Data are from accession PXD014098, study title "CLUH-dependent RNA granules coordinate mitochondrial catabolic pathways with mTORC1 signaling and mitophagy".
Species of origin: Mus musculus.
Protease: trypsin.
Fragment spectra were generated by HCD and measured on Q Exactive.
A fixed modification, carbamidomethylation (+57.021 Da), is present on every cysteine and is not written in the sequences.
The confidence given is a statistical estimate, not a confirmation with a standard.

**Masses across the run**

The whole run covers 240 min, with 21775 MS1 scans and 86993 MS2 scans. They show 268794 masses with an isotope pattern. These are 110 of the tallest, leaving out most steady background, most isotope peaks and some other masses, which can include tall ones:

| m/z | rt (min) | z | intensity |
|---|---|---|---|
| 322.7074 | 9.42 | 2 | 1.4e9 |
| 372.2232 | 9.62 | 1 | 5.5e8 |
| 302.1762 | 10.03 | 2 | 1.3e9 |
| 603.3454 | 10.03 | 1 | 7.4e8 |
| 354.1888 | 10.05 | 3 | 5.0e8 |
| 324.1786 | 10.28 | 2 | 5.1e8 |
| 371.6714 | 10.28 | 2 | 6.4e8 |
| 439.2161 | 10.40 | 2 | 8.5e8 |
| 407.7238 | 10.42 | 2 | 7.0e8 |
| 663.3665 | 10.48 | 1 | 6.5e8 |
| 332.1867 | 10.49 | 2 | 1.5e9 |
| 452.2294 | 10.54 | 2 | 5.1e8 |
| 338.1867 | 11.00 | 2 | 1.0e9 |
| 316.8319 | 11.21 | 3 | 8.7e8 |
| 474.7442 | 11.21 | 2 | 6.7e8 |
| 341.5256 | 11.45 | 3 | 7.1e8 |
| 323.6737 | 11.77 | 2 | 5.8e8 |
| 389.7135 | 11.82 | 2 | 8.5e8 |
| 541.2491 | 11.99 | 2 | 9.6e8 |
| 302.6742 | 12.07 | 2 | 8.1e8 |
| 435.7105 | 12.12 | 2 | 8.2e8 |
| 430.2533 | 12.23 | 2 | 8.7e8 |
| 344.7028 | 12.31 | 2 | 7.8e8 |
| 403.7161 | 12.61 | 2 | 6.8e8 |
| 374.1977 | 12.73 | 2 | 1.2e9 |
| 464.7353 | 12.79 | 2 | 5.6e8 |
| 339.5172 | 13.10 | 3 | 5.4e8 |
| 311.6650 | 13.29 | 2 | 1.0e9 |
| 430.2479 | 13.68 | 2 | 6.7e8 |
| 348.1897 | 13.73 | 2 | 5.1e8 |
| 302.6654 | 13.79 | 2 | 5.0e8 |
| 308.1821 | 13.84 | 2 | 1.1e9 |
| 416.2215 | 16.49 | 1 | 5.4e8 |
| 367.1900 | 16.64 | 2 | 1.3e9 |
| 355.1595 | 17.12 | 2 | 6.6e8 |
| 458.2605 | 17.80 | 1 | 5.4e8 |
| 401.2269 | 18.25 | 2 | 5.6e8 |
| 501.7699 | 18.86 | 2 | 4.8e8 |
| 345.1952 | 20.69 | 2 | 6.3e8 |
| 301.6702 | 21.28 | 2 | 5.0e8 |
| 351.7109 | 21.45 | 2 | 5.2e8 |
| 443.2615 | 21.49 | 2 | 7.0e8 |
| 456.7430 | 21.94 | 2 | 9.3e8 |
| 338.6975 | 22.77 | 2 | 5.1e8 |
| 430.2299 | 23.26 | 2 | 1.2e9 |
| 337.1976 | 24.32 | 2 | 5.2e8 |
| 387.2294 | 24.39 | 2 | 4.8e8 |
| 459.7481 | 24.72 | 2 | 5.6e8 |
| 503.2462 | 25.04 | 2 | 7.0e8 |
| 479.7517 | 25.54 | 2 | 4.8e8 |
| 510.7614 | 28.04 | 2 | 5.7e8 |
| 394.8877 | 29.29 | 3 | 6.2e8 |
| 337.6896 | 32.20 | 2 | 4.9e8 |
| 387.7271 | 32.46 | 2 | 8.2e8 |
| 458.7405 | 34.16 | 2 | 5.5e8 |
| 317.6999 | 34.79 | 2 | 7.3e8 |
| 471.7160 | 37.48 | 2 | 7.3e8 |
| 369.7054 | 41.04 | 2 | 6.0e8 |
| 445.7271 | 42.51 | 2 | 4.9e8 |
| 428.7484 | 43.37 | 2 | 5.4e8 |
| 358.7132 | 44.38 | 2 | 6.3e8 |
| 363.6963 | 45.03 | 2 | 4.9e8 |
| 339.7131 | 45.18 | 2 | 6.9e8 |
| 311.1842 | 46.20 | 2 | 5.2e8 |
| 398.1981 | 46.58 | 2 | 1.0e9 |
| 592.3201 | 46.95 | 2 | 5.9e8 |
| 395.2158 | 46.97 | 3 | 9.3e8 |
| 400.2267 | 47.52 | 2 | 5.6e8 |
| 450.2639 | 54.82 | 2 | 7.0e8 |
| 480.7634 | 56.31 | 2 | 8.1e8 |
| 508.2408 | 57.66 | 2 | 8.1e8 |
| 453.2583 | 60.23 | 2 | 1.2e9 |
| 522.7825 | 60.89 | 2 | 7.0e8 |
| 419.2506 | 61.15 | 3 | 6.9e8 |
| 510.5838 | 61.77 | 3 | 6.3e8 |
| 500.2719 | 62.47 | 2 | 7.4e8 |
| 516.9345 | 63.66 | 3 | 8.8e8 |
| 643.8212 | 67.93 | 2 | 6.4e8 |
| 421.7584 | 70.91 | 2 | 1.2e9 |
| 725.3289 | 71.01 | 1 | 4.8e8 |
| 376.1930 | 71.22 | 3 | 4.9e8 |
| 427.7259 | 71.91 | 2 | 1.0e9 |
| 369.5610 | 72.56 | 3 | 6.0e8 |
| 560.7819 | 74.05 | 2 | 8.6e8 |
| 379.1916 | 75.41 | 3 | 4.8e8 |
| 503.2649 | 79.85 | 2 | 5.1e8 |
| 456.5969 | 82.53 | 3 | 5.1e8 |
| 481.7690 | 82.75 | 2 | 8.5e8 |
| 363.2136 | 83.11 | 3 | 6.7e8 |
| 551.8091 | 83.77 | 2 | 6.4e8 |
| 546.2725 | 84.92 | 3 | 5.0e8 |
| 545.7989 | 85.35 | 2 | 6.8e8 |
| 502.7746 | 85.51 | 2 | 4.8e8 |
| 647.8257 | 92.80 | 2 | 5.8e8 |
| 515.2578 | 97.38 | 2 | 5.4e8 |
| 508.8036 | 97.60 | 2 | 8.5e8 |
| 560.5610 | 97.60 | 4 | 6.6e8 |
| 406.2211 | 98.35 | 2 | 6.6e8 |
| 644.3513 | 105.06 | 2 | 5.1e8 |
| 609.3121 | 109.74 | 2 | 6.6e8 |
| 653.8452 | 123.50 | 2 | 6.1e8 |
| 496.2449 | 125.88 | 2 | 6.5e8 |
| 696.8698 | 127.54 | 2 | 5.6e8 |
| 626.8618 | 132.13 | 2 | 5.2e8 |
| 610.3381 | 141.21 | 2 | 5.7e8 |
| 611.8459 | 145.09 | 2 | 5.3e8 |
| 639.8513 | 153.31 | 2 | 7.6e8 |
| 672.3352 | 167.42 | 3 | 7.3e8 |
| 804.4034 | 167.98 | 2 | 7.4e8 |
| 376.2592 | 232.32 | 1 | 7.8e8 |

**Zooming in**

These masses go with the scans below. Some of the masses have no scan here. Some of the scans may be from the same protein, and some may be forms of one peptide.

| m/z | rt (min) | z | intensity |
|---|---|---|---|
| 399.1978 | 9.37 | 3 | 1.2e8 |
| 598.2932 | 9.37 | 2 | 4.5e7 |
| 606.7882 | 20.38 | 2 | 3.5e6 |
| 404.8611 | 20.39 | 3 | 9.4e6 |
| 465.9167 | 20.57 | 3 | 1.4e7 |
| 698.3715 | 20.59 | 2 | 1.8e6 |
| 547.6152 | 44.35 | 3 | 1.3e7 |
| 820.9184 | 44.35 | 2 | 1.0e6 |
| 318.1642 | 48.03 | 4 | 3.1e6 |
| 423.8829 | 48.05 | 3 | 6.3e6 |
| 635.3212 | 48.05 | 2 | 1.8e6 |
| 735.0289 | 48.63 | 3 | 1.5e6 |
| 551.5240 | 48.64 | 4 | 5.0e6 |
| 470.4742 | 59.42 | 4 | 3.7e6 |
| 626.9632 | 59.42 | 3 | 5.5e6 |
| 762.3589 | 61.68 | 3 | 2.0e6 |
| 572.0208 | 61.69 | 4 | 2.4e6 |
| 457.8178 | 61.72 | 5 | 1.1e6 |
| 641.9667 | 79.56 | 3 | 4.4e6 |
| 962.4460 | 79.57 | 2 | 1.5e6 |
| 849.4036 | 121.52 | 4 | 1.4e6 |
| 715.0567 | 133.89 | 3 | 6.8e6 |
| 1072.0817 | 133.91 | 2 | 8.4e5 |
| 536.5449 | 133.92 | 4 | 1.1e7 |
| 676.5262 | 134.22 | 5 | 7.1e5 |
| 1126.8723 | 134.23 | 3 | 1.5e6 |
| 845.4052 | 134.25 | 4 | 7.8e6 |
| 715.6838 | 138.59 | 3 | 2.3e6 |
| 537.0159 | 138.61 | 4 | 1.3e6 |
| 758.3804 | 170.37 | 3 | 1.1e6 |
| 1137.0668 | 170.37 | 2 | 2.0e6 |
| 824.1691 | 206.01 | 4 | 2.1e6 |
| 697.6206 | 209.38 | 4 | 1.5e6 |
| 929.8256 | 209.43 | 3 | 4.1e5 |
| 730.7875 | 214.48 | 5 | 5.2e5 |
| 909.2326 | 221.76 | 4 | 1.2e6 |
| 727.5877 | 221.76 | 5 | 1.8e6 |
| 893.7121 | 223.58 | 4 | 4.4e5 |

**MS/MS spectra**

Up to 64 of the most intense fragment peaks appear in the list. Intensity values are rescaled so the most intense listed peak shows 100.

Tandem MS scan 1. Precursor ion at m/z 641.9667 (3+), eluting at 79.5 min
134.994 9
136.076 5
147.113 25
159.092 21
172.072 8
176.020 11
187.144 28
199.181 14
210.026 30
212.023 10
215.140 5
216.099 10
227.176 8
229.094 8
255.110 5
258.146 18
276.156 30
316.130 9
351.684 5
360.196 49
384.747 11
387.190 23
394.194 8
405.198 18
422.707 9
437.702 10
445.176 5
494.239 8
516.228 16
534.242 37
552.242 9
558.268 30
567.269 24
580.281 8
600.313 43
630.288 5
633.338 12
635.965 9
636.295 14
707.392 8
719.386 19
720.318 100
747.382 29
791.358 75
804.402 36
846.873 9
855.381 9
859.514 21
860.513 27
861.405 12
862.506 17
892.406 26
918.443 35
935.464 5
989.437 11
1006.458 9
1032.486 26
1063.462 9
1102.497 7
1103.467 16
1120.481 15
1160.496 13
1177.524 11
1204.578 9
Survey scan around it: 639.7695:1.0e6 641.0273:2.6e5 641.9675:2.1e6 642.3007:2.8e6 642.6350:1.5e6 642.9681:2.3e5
Best hit: TIRDNFGGGNTAWEEEK
Reliability: high
Interpreted peaks: {"y1": 147.113, "immonium W": 159.092, "internal GN": 172.072, "a2": 187.144, "b2": 215.140, "internal NT": 216.099, "internal GGN": 229.094, "y2-H2O": 258.146, "y2": 276.156, "internal WE": 316.130, "y3-H2O": 387.190, "b7-NH3++": 394.194, "y3": 405.198, "b8-NH3++": 422.707, "y7-H2O++": 437.702, "y4-H2O": 516.228, "y4": 534.242, "y10-NH3++": 552.242, "b11-H2O++": 558.268, "b11++": 567.269, "b5": 600.313, "parent-H2O+++": 635.965, "parent-NH3+++": 636.295, "a6": 719.386, "y5": 720.318, "b6": 747.382, "y6": 791.358, "b7": 804.402, "y15-NH3++": 846.873, "y15++": 855.381, "y7": 892.406, "b9": 918.443, "y8-NH3": 989.437, "y8": 1006.458, "b10": 1032.486, "y9": 1063.462, "y10-H2O": 1102.497, "y10-NH3": 1103.467, "y10": 1120.481, "y11-NH3": 1160.496, "y11": 1177.524, "b12": 1204.578}

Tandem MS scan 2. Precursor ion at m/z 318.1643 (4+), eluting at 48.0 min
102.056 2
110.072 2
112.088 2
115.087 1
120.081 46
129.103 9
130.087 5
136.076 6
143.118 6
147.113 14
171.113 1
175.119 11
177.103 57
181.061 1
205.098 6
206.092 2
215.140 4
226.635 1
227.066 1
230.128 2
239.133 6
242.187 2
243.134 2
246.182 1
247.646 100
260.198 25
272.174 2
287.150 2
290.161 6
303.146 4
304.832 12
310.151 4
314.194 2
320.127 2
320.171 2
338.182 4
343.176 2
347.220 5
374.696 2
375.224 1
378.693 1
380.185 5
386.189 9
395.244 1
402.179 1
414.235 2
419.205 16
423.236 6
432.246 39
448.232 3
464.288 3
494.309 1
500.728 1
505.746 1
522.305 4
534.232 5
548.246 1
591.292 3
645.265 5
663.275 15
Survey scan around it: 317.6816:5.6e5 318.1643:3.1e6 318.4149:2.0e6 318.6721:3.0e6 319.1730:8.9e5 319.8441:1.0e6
Best hit: LEDFRDYRR
Reliability: fairly high
Interpreted peaks: {"immonium E": 102.056, "immonium R-NH3": 112.088, "immonium F": 120.081, "immonium Y": 136.076, "y1": 175.119, "a2": 215.140, "y3-NH3++": 239.133, "b2": 243.134, "y3++": 247.646, "y6+++": 304.832, "y2-NH3": 314.194, "internal YR": 320.171, "y7+++": 343.176, "y5-NH3++": 374.696, "y8+++": 386.189, "internal DFR": 419.205, "y6-NH3++": 448.232, "y7-NH3++": 505.746, "internal DFRD": 534.232, "internal EDFR": 548.246}

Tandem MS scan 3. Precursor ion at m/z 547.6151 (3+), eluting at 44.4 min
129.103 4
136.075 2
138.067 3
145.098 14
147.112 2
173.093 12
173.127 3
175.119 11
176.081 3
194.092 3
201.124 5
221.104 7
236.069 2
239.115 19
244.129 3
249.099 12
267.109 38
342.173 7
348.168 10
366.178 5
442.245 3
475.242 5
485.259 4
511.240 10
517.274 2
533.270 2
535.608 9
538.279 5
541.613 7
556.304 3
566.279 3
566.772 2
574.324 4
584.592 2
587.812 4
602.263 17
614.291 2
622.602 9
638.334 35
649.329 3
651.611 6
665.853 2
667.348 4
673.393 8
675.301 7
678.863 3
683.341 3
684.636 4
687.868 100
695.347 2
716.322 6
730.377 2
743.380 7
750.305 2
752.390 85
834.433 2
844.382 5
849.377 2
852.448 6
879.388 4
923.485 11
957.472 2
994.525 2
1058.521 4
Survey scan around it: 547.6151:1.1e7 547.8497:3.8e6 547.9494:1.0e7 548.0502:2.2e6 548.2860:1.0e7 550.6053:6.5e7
Best hit: HEVTVTLQCAGNRR
Reliability: high
Interpreted peaks: {"internal VT-CO": 173.127, "y1": 175.119, "internal VT": 201.124, "a2": 239.115, "b2-H2O": 249.099, "b2": 267.109, "b3-H2O": 348.168, "b3": 366.178, "y4-NH3": 485.259, "y9++": 538.279, "parent-H2O+++": 541.613, "y10++": 587.812, "y11++": 638.334, "b6-H2O": 649.329, "b6": 667.348, "y12-H2O++": 678.863, "y12++": 687.868, "y6-NH3": 716.322, "y13-H2O++": 743.380, "y13++": 752.390, "y7-NH3": 844.382, "y8-NH3": 957.472, "y9-NH3": 1058.521}

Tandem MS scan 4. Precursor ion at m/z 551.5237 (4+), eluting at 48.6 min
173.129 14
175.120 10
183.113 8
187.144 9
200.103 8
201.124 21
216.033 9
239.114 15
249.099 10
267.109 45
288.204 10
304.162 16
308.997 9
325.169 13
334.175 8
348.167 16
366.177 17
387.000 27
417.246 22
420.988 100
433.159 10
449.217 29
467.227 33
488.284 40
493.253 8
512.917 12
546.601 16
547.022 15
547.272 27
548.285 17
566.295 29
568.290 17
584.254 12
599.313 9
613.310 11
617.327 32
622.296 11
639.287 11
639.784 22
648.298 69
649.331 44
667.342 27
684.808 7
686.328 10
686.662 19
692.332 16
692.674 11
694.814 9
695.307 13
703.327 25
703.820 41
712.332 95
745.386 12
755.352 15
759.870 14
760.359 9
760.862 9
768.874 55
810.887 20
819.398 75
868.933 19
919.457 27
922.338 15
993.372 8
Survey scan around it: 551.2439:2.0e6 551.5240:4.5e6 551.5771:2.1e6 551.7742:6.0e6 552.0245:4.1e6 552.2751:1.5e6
Relative to scan 3, this peptide measures about 562.24 Da heavier. Recurring here: scan 3's b2, b3 and b6. Shifted by that mass, divided by the ion's charge: scan 3's y9++ to 819.398 (y14++ here), y10++ to 868.933 (y15++ here), y11++ to 919.457 (y16++ here).
Best hit: HEVTVTLQCAGNRRSEMSK
Reliability: high
Interpreted peaks: {"internal VT-CO": 173.129, "internal VT-H2O": 183.113, "internal VT": 201.124, "a2": 239.114, "b2-H2O": 249.099, "b2": 267.109, "b6-H2O++": 325.169, "b6++": 334.175, "b3-H2O": 348.167, "b3": 366.177, "b4-H2O": 449.217, "b4": 467.227, "y13+++": 512.917, "y14+++": 546.601, "parent-H2O++++": 547.022, "parent-NH3++++": 547.272, "b5-H2O": 548.285, "b5": 566.295, "y10++": 568.290, "y16+++": 613.310, "y11-NH3++": 639.784, "y11++": 648.298, "b6-H2O": 649.331, "b6": 667.342, "b18+++": 686.328, "b18+++ iso1": 686.662, "y12-H2O++": 703.327, "y12-NH3++": 703.820, "y12++": 712.332, "y13-H2O++": 759.870, "y13-NH3++": 760.359, "y13-NH3++ iso1": 760.862, "y13++": 768.874, "y14-NH3++": 810.887, "y14++": 819.398, "y15++": 868.933, "y16++": 919.457}

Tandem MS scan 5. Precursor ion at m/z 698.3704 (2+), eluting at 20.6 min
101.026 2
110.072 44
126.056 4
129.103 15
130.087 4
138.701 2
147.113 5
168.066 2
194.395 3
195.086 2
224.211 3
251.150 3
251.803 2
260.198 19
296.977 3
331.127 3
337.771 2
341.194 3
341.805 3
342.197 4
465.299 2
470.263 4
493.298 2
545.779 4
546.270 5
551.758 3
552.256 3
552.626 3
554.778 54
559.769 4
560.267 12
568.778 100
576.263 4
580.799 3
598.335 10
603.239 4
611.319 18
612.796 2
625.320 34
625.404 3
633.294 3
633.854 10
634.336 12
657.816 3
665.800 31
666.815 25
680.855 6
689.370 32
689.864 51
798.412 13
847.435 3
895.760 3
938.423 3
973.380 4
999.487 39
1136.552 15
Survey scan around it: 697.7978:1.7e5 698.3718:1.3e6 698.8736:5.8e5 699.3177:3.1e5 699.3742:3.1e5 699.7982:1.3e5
Best hit: EAQRIAESNHIK
Reliability: high
Interpreted peaks: {"immonium H": 110.072, "y1-H2O": 129.103, "y1-NH3": 130.087, "y1": 147.113, "internal HI": 251.150, "y2": 260.198, "internal ESN": 331.127, "b10-H2O++": 559.769, "b10-NH3++": 560.267, "b10++": 568.778, "b5": 598.335, "b11++": 625.320, "y11++": 633.854, "parent-H2O++": 689.370, "parent-NH3++": 689.864, "b7": 798.412, "b9": 999.487, "b10": 1136.552}

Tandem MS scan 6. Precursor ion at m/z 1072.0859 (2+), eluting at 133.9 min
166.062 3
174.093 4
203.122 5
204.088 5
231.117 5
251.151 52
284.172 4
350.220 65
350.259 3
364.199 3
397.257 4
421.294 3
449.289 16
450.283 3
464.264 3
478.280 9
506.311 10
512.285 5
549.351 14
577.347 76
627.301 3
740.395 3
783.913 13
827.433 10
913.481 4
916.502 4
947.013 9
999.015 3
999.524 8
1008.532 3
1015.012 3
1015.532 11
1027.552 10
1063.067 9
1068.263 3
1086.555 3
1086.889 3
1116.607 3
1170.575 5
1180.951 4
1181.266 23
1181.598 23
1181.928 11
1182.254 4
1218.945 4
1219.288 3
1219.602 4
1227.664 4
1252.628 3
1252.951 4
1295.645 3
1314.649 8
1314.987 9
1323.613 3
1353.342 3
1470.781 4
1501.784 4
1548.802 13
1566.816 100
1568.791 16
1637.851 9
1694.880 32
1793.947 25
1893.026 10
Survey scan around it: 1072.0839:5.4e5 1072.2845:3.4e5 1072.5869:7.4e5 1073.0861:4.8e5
Best hit: LHVVGAPGGQSLSLSLDDLHK
Reliability: fairly high
Interpreted peaks: {"b2": 251.151, "y2": 284.172, "b3": 350.220, "y3": 397.257, "a4": 421.294, "b4": 449.289, "b5": 506.311, "y4": 512.285, "a6": 549.351, "b6": 577.347, "y6": 740.395, "y15++": 783.913, "y7": 827.433, "b10": 916.502, "y19++": 947.013, "y20++": 1015.532, "y9": 1027.552, "parent-H2O++": 1063.067, "b12": 1116.607, "y11": 1227.664, "y15-H2O": 1548.802, "y15": 1566.816, "y16": 1637.851, "y17": 1694.880, "y18": 1793.947, "y19": 1893.026}

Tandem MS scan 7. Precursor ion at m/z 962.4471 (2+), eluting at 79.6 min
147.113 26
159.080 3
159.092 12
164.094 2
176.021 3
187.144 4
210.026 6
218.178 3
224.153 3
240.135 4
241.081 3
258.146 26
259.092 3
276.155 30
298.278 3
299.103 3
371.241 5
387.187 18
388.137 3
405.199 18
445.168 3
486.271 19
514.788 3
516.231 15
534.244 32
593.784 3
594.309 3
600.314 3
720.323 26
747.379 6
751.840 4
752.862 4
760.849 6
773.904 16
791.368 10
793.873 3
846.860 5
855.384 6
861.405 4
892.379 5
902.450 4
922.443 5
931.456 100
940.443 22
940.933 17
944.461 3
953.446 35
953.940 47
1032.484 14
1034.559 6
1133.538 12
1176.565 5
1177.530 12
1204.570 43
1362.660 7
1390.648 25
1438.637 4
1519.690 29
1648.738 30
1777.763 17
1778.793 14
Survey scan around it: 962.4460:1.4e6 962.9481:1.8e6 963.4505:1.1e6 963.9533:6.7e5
The same neutral mass as scan 1, in a different charge state and at about the same time. Recurring here: that scan's y1, y2, y3, y4, y5, y6, y11 and y15++.
Best hit: TIRDNFGGGNTAWEEEK
Reliability: high
Interpreted peaks: {"y1": 147.113, "immonium W": 159.092, "a2": 187.144, "internal EE-H2O": 241.081, "y2-H2O": 258.146, "internal EE": 259.092, "y2": 276.155, "b3": 371.241, "y3-H2O": 387.187, "internal EEE": 388.137, "y3": 405.199, "b4": 486.271, "y4-H2O": 516.231, "y4": 534.244, "b12-H2O++": 593.784, "b5": 600.314, "y5": 720.323, "b6": 747.379, "b14-NH3++": 751.840, "y6": 791.368, "y15-NH3++": 846.860, "y15++": 855.384, "b8": 861.405, "parent-H2O++": 953.446, "parent-NH3++": 953.940, "b10": 1032.484, "b11": 1133.538, "y11": 1177.530, "b12": 1204.570, "a13": 1362.660, "b13": 1390.648, "y13": 1438.637, "b14": 1519.690, "b15": 1648.738, "b16": 1777.763}

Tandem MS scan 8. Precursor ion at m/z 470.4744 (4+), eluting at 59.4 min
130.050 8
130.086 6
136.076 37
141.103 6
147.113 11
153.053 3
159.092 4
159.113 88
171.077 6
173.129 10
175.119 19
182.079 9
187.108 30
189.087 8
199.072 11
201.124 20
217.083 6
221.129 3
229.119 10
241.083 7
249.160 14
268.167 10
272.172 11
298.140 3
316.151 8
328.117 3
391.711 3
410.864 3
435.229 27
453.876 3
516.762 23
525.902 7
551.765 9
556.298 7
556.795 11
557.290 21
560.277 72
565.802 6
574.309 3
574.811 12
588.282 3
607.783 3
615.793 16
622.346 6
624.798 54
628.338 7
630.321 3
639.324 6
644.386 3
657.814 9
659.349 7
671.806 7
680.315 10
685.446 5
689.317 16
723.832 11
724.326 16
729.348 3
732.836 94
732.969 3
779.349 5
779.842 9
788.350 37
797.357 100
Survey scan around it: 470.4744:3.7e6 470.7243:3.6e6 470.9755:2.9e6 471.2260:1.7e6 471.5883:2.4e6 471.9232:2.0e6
Best hit: VSVESEESYSHWQRR
Reliability: high
Interpreted peaks: {"immonium Y": 136.076, "immonium W": 159.092, "a2": 159.113, "y1": 175.119, "b2": 187.108, "internal ES-CO": 189.087, "internal ES-H2O": 199.072, "internal VE-CO": 201.124, "internal ES": 217.083, "internal VE": 229.119, "b3-H2O": 268.167, "internal SVE-H2O": 298.140, "internal SVE": 316.151, "y5++": 391.711, "y6++": 435.229, "y7++": 516.762, "y8-NH3++": 551.765, "y8++": 560.277, "y9-H2O++": 615.793, "y9++": 624.798, "y4-NH3": 628.338, "y10-H2O++": 680.315, "y10++": 689.317, "y11-H2O++": 723.832, "y11-NH3++": 724.326, "y11++": 732.836, "y12-H2O++": 788.350, "y12++": 797.357}

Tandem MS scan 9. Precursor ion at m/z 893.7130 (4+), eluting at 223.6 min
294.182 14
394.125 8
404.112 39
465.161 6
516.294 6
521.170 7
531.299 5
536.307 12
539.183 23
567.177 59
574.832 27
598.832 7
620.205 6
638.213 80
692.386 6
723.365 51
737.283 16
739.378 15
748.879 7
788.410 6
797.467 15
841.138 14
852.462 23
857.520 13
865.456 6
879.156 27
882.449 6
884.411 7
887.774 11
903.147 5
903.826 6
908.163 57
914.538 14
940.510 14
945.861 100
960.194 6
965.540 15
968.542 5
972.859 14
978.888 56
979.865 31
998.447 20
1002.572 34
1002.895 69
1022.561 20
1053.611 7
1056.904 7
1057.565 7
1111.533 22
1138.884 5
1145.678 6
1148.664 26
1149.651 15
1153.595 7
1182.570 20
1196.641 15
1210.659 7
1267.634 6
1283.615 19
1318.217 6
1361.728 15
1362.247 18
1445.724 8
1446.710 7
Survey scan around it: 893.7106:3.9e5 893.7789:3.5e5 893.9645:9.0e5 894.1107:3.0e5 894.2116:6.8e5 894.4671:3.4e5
Best hit: [Acetyl]-MDDYAVLSDTELAAVLRQYNIPHGPIVGSTRK
Reliability: fairly high
Interpreted peaks: {"internal DDY": 394.125, "b3": 404.112, "internal DDYA": 465.161, "y5-NH3": 531.299, "a4": 539.183, "b4": 567.177, "y11++": 574.832, "b5-H2O": 620.205, "b5": 638.213, "b6": 737.283, "y8": 857.520, "y24+++": 879.156, "y25+++": 908.163, "y9": 914.538, "y26+++": 945.861, "y17++": 968.542, "y27+++": 978.888, "y28+++": 1002.572, "y19++": 1053.611, "y29+++": 1056.904, "y21++": 1145.678, "y11": 1148.664, "y24++": 1318.217, "y25++": 1361.728}

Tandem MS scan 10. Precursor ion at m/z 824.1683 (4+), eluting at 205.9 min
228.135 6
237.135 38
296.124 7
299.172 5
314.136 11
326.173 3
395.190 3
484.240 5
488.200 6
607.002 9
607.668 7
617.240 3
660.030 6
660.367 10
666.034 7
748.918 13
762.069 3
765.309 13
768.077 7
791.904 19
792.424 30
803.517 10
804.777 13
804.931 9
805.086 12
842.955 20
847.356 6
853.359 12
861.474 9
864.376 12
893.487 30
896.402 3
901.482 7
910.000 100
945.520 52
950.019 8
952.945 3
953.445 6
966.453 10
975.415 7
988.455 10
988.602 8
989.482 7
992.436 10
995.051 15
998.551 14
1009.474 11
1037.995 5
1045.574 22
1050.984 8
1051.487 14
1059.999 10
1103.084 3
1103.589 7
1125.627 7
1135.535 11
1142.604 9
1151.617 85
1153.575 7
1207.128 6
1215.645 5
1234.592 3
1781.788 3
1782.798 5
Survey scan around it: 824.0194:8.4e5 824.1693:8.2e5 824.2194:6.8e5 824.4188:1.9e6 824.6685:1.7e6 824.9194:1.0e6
Best hit: AVDDSYNVQPDTVAPIWNLRGVLSNAWHR
Reliability: fairly high
Interpreted peaks: {"internal VQ": 228.135, "internal PDT-H2O": 296.124, "internal PDT": 314.136, "internal PDTVA": 484.240, "b5": 488.200, "y15+++": 607.002, "b7": 765.309, "y20+++": 768.077, "y13++": 804.931, "b8-NH3": 847.356, "y14++": 861.474, "b8": 864.376, "y15-NH3++": 901.482, "y15++": 910.000, "y16++": 945.520, "b9-NH3": 975.415, "b9": 992.436, "y17++": 995.051, "y18++": 1045.574, "y19++": 1103.084, "y19++ iso1": 1103.589, "y20-H2O++": 1142.604, "y20++": 1151.617, "y21-NH3++": 1207.128, "y21++": 1215.645}

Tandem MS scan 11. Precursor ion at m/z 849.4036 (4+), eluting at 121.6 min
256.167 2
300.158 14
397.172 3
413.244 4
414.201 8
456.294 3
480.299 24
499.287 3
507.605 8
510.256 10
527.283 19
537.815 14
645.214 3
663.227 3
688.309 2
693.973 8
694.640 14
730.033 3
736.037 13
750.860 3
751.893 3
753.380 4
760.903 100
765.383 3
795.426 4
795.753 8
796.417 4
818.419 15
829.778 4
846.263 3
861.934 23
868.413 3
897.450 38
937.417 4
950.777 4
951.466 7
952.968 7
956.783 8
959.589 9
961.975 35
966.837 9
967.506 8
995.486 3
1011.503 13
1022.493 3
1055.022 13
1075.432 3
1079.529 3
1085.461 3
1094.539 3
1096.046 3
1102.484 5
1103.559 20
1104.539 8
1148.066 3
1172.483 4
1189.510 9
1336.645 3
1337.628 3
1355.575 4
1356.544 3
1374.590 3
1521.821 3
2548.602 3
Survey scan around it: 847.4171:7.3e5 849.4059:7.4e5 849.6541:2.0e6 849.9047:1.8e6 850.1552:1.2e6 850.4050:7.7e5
Best hit: IGELNPEDSM[Oxidation]SPSVEASDPYADDPIRHPALR
Reliability: high
Interpreted peaks: {"b3": 300.158, "b4": 413.244, "internal GELN": 414.201, "y4": 456.294, "y8++": 480.299, "a5": 499.287, "y13+++": 507.605, "b5-NH3": 510.256, "b5": 527.283, "y9++": 537.815, "internal PEDSM[Oxidation]S": 663.227, "y20+++": 736.037, "y13-H2O++": 751.893, "b7": 753.380, "y13++": 760.903, "y14++": 818.419, "y15++": 861.934, "b8": 868.413, "y16++": 897.450, "b9-H2O": 937.417, "y17-H2O++": 952.968, "y26+++": 956.783, "y8": 959.589, "y17++": 961.975, "y18++": 1011.503, "y19++": 1055.022, "b10-NH3": 1085.461, "y20-H2O++": 1094.539, "b10": 1102.484, "y20++": 1103.559, "b11-NH3": 1172.483, "b11": 1189.510, "b13-H2O": 1355.575}

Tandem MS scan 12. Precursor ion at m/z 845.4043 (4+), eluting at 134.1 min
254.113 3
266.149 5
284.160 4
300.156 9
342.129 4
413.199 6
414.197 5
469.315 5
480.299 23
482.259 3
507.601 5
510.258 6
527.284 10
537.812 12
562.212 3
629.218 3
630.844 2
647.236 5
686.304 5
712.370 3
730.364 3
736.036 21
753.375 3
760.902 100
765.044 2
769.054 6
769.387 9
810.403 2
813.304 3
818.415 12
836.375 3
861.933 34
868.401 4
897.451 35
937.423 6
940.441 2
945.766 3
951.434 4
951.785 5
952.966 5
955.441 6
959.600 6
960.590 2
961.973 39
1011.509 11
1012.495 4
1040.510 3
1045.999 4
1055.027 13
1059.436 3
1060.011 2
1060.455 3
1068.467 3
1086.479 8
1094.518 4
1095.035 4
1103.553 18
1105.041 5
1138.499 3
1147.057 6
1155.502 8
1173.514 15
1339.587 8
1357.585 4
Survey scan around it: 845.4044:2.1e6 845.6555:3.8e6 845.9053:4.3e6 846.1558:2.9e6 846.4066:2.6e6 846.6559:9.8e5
Against scan 11, this peptide measures about 16.00 Da lighter. The peaks in common include that scan's y14++, y15++, y16++, y17++, y18++, y19++, y20++ and y20+++. Shifted by that mass, divided by the ion's charge: scan 11's b10 to 1086.479, b11 to 1173.514, y26+++ to 951.434.
Best hit: IGELNPEDSMSPSVEASDPYADDPIRHPALR
Reliability: high
Interpreted peaks: {"internal PSV-H2O": 266.149, "internal PSV": 284.160, "b3": 300.156, "internal PED": 342.129, "internal GELN": 414.197, "y8++": 480.299, "y13+++": 507.601, "b5-NH3": 510.258, "b5": 527.284, "y9++": 537.812, "internal PYADD": 562.212, "y11++": 630.844, "internal PEDSMS": 647.236, "y12++": 712.370, "y20+++": 736.036, "b7": 753.375, "y13++": 760.902, "y21+++": 765.044, "y14++": 818.415, "y15++": 861.933, "b8": 868.401, "y16++": 897.451, "b9-H2O": 937.423, "y26+++": 951.434, "y17-H2O++": 952.966, "b9": 955.441, "y8": 959.600, "y17++": 961.973, "y18++": 1011.509, "y19++": 1055.027, "b10-H2O": 1068.467, "b10": 1086.479, "y20-NH3++": 1095.035, "y20++": 1103.553, "y21++": 1147.057, "b11-H2O": 1155.502, "b11": 1173.514, "b13-H2O": 1339.587, "b13": 1357.585}

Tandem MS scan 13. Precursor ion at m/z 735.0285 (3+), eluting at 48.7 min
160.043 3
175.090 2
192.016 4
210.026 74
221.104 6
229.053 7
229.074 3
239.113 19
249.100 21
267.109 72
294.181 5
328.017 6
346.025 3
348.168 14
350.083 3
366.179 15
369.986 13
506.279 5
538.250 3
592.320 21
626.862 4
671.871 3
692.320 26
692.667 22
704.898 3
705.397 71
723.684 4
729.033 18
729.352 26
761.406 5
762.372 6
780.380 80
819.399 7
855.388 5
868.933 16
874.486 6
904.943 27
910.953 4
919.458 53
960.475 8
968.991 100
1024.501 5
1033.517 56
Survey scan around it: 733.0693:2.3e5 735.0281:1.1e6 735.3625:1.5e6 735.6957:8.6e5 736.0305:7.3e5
The same neutral mass as scan 4, at another charge and at about the same time. Shared peaks include scan 4's b2, b3, y14++, y15++ and y16++.
Best hit: HEVTVTLQCAGNRRSEMSK
Reliability: fairly high
Interpreted peaks: {"a2": 239.113, "b2-H2O": 249.100, "b2": 267.109, "b3-H2O": 348.168, "b3": 366.179, "parent-H2O+++": 729.033, "parent-NH3+++": 729.352, "y14++": 819.399, "y15++": 868.933, "b16-H2O++": 910.953, "y16++": 919.458, "y17-NH3++": 960.475, "y17++": 968.991, "y18-H2O++": 1024.501, "y18++": 1033.517}

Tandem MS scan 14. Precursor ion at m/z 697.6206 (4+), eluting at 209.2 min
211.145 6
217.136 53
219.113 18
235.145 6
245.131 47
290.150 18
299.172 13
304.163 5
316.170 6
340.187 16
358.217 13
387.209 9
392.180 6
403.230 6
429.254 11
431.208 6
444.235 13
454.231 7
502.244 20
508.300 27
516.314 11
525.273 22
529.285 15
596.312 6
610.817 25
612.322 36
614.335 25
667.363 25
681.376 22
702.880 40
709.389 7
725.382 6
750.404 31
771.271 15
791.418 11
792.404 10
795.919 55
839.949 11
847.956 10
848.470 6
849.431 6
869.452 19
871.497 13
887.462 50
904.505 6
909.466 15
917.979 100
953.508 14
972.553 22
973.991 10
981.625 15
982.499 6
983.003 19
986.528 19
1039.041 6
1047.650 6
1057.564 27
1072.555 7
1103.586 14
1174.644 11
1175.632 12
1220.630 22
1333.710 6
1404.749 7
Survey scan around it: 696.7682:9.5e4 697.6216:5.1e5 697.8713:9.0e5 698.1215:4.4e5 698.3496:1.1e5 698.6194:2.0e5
Best hit: LMLAAGGPLEPFWALYAVHNQPHVR
Reliability: high
Interpreted peaks: {"internal PL": 211.145, "a2": 217.136, "b2": 245.131, "internal MLA": 316.170, "internal PLE": 340.187, "b3": 358.217, "internal MLAA": 387.209, "b4": 429.254, "internal PFW": 431.208, "y7++": 444.235, "internal PFWA": 502.244, "y4": 508.300, "y9++": 529.285, "y10++": 610.817, "y15+++": 612.322, "b7": 614.335, "y11++": 667.363, "y12++": 702.880, "y18+++": 725.382, "y6": 750.404, "y13++": 795.919, "y14++": 869.452, "y7": 887.462, "y15-NH3++": 909.466, "y15++": 917.979, "b10": 953.508, "y16-NH3++": 973.991, "y16++": 982.499, "y8": 986.528, "y17++": 1039.041, "y9": 1057.564, "y10": 1220.630, "y11": 1333.710, "y12": 1404.749}

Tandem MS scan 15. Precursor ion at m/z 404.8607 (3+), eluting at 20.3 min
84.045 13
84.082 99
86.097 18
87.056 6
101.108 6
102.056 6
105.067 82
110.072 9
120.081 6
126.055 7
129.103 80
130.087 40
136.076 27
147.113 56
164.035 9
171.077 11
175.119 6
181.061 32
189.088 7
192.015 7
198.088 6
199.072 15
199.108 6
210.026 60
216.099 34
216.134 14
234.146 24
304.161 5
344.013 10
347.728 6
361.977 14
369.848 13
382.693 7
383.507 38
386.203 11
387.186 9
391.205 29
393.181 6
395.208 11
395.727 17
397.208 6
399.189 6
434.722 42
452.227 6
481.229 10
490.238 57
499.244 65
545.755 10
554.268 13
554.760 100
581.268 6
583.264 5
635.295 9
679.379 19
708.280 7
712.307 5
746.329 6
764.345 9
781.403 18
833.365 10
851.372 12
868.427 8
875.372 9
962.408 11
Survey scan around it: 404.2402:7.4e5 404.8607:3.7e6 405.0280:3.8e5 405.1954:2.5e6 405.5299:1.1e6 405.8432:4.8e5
Best hit: SQESPRMYSK
Reliability: high
Interpreted peaks: {"immonium E-H2O": 84.045, "immonium K-NH3": 84.082, "immonium K": 101.108, "immonium E": 102.056, "y1-H2O": 129.103, "y1-NH3": 130.087, "immonium Y": 136.076, "y1": 147.113, "b2-H2O": 198.088, "b2-NH3": 199.072, "y3++": 199.108, "b2": 216.099, "y2-H2O": 216.134, "y2": 234.146, "y6-NH3++": 382.693, "y6++": 391.205, "y3": 397.208, "parent-NH3+++": 399.189, "y7++": 434.722, "y8-H2O++": 490.238, "y8++": 499.244, "y9-H2O++": 554.268, "y9-NH3++": 554.760, "internal PRMYS": 635.295, "y6": 781.403, "b8-NH3": 962.408}

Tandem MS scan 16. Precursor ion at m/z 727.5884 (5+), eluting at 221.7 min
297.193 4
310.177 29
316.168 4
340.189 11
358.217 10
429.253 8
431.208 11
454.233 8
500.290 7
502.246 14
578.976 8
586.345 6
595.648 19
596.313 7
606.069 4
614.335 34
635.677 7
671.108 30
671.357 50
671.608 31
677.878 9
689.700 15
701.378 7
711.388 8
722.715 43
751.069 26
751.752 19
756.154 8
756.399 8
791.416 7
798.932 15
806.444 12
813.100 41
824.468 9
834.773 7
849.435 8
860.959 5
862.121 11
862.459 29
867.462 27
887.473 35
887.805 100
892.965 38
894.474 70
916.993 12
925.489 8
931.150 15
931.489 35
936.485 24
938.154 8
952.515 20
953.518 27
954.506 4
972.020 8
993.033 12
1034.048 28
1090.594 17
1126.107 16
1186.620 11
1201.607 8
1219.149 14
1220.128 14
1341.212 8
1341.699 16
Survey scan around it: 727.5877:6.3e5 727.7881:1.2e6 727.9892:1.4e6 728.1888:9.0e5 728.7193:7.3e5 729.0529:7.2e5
Relative to scan 14, this peptide measures about 846.45 Da heavier. Shared peaks include scan 14's b3, b4, b7 and b10. Moved by the same mass, divided by the ion's charge: that scan's y7++ to 867.462 (y14++ here), y9++ to 952.515 (y16++ here), y10++ to 1034.048 (y17++ here), y11++ to 1090.594 (y18++ here), y12++ to 1126.107 (y19++ here).
Best hit: LMLAAGGPLEPFWALYAVHNQPHVRELLAEYK
Reliability: high
Interpreted peaks: {"y2": 310.177, "internal MLA": 316.168, "internal PLE": 340.189, "b3": 358.217, "b4": 429.253, "internal PFW": 431.208, "b5": 500.290, "internal PFWA": 502.246, "b7": 614.335, "y11++": 677.878, "y17+++": 689.700, "b8": 711.388, "y19+++": 751.069, "y13++": 798.932, "y20+++": 813.100, "b9": 824.468, "y21+++": 862.121, "y21+++ iso1": 862.459, "y14++": 867.462, "y22+++": 894.474, "y15++": 916.993, "y16++": 952.515, "b10": 953.518, "y17++": 1034.048, "y18++": 1090.594, "y19++": 1126.107, "y20++": 1219.149, "y22++": 1341.212}

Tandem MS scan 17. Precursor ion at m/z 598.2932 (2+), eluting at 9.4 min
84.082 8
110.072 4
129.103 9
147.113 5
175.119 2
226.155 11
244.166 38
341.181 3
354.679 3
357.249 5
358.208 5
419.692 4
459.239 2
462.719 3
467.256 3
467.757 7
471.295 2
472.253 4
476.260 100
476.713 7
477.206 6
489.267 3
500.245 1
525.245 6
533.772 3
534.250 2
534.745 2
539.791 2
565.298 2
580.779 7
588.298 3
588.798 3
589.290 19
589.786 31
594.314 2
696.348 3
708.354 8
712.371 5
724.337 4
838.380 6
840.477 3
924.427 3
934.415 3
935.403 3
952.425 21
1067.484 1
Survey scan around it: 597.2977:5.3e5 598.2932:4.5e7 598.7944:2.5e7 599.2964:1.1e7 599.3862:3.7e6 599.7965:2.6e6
Best hit: EDVRSHNNPK
Reliability: high
Interpreted peaks: {"immonium K-NH3": 84.082, "immonium H": 110.072, "y1-H2O": 129.103, "y1": 147.113, "y2-H2O": 226.155, "y2": 244.166, "y3-NH3": 341.181, "y3": 358.208, "b7++": 419.692, "y8-H2O++": 467.256, "y4": 472.253, "y8++": 476.260, "b8++": 476.713, "b4": 500.245, "b9++": 525.245, "y9++": 533.772, "parent-H2O++": 589.290, "parent-NH3++": 589.786, "y6": 696.348, "b6": 724.337, "b7": 838.380, "a8": 924.427, "b8-H2O": 934.415, "b8-NH3": 935.403, "b8": 952.425}

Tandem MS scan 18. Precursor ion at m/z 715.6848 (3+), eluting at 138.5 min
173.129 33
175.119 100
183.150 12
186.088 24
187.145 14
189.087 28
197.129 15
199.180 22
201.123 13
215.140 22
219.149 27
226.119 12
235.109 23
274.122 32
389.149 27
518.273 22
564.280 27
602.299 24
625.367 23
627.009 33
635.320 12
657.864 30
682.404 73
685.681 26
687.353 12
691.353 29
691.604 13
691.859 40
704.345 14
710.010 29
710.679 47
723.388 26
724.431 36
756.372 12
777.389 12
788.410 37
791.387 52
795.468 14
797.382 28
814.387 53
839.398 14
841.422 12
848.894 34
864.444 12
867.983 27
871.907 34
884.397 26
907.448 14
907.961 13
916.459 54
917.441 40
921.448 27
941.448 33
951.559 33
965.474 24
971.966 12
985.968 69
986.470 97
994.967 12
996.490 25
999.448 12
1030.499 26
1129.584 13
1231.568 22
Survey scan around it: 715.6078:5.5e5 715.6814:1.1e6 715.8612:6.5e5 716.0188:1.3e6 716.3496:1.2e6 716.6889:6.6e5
Best hit: FVRDMIREVCGFAPYER
Reliability: high
Interpreted peaks: {"y1": 175.119, "a2": 219.149, "internal EVC": 389.149, "b4": 518.273, "y4": 564.280, "y5": 635.320, "parent-NH3+++": 710.010, "b13++": 791.387, "y13++": 814.387, "y7": 839.398, "y14++": 871.907, "b15++": 921.448, "y15-NH3++": 941.448, "b16++": 985.968, "b16++ iso1": 986.470, "y8": 999.448, "b9-NH3": 1129.584}

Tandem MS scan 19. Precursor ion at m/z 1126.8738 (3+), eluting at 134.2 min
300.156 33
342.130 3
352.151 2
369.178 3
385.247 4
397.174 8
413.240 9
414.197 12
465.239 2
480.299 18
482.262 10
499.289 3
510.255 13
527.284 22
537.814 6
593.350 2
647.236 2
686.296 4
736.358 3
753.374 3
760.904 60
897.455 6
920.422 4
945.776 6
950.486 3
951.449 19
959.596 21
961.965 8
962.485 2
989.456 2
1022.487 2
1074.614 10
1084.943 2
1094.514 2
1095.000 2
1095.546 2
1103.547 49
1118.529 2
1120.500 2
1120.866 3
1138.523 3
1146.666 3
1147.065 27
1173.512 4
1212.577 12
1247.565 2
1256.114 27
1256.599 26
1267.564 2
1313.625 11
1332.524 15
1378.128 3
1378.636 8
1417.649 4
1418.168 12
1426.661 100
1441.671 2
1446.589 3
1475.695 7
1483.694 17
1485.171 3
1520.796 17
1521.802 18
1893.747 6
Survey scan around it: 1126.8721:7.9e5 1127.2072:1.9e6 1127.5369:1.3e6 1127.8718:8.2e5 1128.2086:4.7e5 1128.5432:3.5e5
The same neutral mass as scan 12, in a different charge state and at about the same time. Shared peaks include that scan's y8, y8++, y9++, y13++, y16++, y17++, y20++ and y21++.
Best hit: IGELNPEDSMSPSVEASDPYADDPIRHPALR
Reliability: high
Interpreted peaks: {"b3": 300.156, "internal PED": 342.130, "a4": 385.247, "b4": 413.240, "internal GELN": 414.197, "y8++": 480.299, "a5": 499.289, "b5-NH3": 510.255, "b5": 527.284, "y9++": 537.814, "y5": 593.350, "internal PEDSMS": 647.236, "b7-NH3": 736.358, "b7": 753.374, "y13++": 760.904, "y16++": 897.455, "y8": 959.596, "y17++": 961.965, "y9": 1074.614, "y20++": 1103.547, "parent-H2O+++": 1120.866, "y21++": 1147.065, "b11": 1173.512, "y22++": 1212.577, "y23-NH3++": 1247.565, "y23++": 1256.114, "y24++": 1313.625, "y25++": 1378.128, "y25++ iso1": 1378.636, "y26-H2O++": 1417.649, "y26-NH3++": 1418.168, "y26++": 1426.661, "y27++": 1483.694, "y13": 1520.796, "y13 iso1": 1521.802}

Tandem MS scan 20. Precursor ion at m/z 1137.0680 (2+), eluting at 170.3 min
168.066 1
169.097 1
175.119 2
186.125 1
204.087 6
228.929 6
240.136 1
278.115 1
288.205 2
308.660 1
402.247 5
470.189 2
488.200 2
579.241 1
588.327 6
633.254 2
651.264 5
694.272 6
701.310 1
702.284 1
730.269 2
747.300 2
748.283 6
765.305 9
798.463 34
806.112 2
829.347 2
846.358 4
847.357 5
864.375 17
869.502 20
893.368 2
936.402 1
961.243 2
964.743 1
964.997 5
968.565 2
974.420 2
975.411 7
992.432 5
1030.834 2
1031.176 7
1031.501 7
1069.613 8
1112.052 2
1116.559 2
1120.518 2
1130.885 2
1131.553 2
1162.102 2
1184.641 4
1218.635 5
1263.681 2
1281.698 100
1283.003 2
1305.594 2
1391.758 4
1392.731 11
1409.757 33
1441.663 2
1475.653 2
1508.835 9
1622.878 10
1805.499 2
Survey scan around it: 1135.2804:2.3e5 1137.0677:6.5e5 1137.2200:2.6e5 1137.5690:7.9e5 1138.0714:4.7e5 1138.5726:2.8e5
Compared with scan 10, this peptide measures about 1020.52 Da lighter. Shared peaks include that scan's b5, b7, b8 and b9.
Best hit: AVDDSYNVQPDTVAPIWNLR
Reliability: high
Interpreted peaks: {"internal AP": 169.097, "y1": 175.119, "internal YN": 278.115, "y2": 288.205, "y3": 402.247, "b5-H2O": 470.189, "b5": 488.200, "y4": 588.327, "b6-H2O": 633.254, "b6": 651.264, "b7-H2O": 747.300, "b7-NH3": 748.283, "b7": 765.305, "y6": 798.463, "b8-H2O": 846.358, "b8-NH3": 847.357, "b8": 864.375, "y7": 869.502, "y8": 968.565, "b9-H2O": 974.420, "b9-NH3": 975.411, "b9": 992.432, "y9": 1069.613, "y10": 1184.641, "y11-H2O": 1263.681, "y11": 1281.698, "y12-H2O": 1391.758, "y12-NH3": 1392.731, "y12": 1409.757, "b14": 1475.653, "y13": 1508.835, "y14": 1622.878}

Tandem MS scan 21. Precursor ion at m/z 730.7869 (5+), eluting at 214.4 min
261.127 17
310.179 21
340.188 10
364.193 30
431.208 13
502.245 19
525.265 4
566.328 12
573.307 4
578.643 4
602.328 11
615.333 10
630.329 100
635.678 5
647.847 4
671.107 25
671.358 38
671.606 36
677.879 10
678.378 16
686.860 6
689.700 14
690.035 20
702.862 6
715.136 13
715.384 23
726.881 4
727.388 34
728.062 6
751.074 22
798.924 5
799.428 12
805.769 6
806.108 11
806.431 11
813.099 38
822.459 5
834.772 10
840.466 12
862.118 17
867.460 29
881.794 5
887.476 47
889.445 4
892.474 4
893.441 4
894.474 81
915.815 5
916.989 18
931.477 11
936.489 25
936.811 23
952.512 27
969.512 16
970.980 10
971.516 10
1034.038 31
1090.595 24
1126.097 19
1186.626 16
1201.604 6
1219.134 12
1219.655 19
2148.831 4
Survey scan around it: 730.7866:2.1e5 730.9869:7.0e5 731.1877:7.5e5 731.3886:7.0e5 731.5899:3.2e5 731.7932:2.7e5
Against scan 16, the neutral mass is about 15.99 Da heavier. Shared peaks include scan 16's y17+++, y18++, y19++, y19+++, y20++, y20+++, y21+++ and y22+++. Shifted by that mass: that scan's b7 to 630.329, b8 to 727.388, b9 to 840.466, b10 to 969.512.
Best hit: LM[Oxidation]LAAGGPLEPFWALYAVHNQPHVRELLAEYK
Reliability: high
Interpreted peaks: {"b2": 261.127, "y2": 310.179, "internal PLE": 340.188, "internal PFW": 431.208, "internal PFWA": 502.245, "b7-CH4SO": 566.328, "b6": 573.307, "y14+++": 578.643, "internal PFWAL": 615.333, "b7": 630.329, "y11++": 677.879, "y11++ iso1": 678.378, "y17+++": 689.700, "y17+++ iso1": 690.035, "b8": 727.388, "y19+++": 751.074, "y13++": 798.924, "y20+++": 813.099, "b9-H2O": 822.459, "b9": 840.466, "y21+++": 862.118, "y14++": 867.460, "y22+++": 894.474, "y15++": 916.989, "y16++": 952.512, "b10": 969.512, "y17++": 1034.038, "y18++": 1090.595, "y19++": 1126.097, "y20++": 1219.134}

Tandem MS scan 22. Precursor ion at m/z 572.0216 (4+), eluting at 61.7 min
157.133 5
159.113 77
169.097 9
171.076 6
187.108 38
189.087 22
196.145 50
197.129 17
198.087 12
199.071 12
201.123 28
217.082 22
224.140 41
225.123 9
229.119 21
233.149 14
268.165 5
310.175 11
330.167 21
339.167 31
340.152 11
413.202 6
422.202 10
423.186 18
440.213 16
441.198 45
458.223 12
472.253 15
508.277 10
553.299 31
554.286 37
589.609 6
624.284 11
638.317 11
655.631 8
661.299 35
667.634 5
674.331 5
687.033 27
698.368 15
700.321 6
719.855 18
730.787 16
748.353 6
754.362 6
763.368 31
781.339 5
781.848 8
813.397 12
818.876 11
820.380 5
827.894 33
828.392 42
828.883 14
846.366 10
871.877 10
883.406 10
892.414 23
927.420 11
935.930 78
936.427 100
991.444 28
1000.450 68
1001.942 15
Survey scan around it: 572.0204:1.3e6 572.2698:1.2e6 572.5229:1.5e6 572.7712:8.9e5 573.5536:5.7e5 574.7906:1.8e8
Against scan 8, this peptide measures about 406.19 Da heavier. Recurring here: scan 8's b2. Moved by the same mass, divided by the ion's charge: scan 8's y6++ to 638.317 (y9++ here), y7++ to 719.855 (y10++ here), y8++ to 763.368 (y11++ here), y9++ to 827.894 (y12++ here), y10++ to 892.414 (y13++ here).
Best hit: VSVESEESYSHWQRRDYK
Reliability: high
Interpreted peaks: {"a2": 159.113, "b2-H2O": 169.097, "b2": 187.108, "b3-H2O": 268.165, "y2": 310.175, "y14+++": 624.284, "y9++": 638.317, "y16+++": 700.321, "y10++": 719.855, "y11-H2O++": 754.362, "y11++": 763.368, "y12-H2O++": 818.876, "y12++": 827.894, "y12++ iso1": 828.392, "y13-H2O++": 883.406, "y13++": 892.414, "y14-NH3++": 927.420, "y14++": 935.930, "y14++ iso1": 936.427, "y15-H2O++": 991.444, "y15++": 1000.450}

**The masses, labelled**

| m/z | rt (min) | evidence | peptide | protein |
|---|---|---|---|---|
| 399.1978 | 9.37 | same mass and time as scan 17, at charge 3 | EDVRSHNNPK | Suox |
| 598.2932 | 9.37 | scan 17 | EDVRSHNNPK | Suox |
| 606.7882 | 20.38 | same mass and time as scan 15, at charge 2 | SQESPRMYSK | Suox |
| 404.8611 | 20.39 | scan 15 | SQESPRMYSK | Suox |
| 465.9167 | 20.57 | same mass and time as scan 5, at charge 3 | EAQRIAESNHIK | Actn4 |
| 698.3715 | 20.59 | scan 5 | EAQRIAESNHIK | Actn4 |
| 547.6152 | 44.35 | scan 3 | HEVTVTLQCAGNRR | Suox |
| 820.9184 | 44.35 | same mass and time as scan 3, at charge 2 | HEVTVTLQCAGNRR | Suox |
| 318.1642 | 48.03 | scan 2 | LEDFRDYRR | Actn4 (or a close relative) |
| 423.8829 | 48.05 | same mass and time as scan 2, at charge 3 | LEDFRDYRR | Actn4 (or a close relative) |
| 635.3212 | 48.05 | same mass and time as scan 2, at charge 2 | LEDFRDYRR | Actn4 (or a close relative) |
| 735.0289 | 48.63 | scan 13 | HEVTVTLQCAGNRRSEMSK | Suox |
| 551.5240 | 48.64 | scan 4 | HEVTVTLQCAGNRRSEMSK | Suox |
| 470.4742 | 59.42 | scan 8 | VSVESEESYSHWQRR | Suox |
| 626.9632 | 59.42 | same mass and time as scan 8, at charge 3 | VSVESEESYSHWQRR | Suox |
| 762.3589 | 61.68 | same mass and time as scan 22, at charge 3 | VSVESEESYSHWQRRDYK | Suox |
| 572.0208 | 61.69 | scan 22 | VSVESEESYSHWQRRDYK | Suox |
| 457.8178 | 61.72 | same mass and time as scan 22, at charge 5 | VSVESEESYSHWQRRDYK | Suox |
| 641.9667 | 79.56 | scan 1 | TIRDNFGGGNTAWEEEK | Creld1 |
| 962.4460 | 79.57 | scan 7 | TIRDNFGGGNTAWEEEK | Creld1 |
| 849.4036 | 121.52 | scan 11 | IGELNPEDSM[Oxidation]SPSVEASDPYADDPIRHPALR | Suox |
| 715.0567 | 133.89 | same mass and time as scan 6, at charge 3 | LHVVGAPGGQSLSLSLDDLHK | Suox |
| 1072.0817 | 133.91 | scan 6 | LHVVGAPGGQSLSLSLDDLHK | Suox |
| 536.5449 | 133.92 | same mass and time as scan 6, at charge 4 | LHVVGAPGGQSLSLSLDDLHK | Suox |
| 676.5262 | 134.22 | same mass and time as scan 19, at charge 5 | IGELNPEDSMSPSVEASDPYADDPIRHPALR | Suox |
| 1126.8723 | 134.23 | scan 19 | IGELNPEDSMSPSVEASDPYADDPIRHPALR | Suox |
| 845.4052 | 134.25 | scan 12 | IGELNPEDSMSPSVEASDPYADDPIRHPALR | Suox |
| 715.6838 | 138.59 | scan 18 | FVRDMIREVCGFAPYER | Rpl36 |
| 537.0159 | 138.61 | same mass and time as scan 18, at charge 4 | FVRDMIREVCGFAPYER | Rpl36 |
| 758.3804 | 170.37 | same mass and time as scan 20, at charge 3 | AVDDSYNVQPDTVAPIWNLR | Suox |
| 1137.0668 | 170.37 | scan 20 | AVDDSYNVQPDTVAPIWNLR | Suox |
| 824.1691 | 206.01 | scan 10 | AVDDSYNVQPDTVAPIWNLRGVLSNAWHR | Suox |
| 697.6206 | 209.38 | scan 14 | LMLAAGGPLEPFWALYAVHNQPHVR | Suox |
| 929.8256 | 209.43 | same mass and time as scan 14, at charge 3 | LMLAAGGPLEPFWALYAVHNQPHVR | Suox |
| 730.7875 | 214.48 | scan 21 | LM[Oxidation]LAAGGPLEPFWALYAVHNQPHVRELLAEYK | Suox |
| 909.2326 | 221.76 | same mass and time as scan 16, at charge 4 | LMLAAGGPLEPFWALYAVHNQPHVRELLAEYK | Suox |
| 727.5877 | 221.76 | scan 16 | LMLAAGGPLEPFWALYAVHNQPHVRELLAEYK | Suox |
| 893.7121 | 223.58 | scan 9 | [Acetyl]-MDDYAVLSDTELAAVLRQYNIPHGPIVGSTRK | Emd |

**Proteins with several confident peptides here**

- Scans 2 and 5: 2 peptides of Alpha-actinin-4 (Actn4, P57780). These scans cover residues 333-341 and 594-605 of its 912 residues. 1 of the peptides could also come from a close relative.
- Scans 3, 4, 6, 8, 10, 11, 12, 13, 14, 15, 16, 17, 19, 20, 21 and 22: 12 peptides of Sulfite oxidase, mitochondrial (Suox, Q8R086). These scans cover residues 79-98, 126-188, 233-253, 257-275, 385-402 and 511-539 of its 546 residues.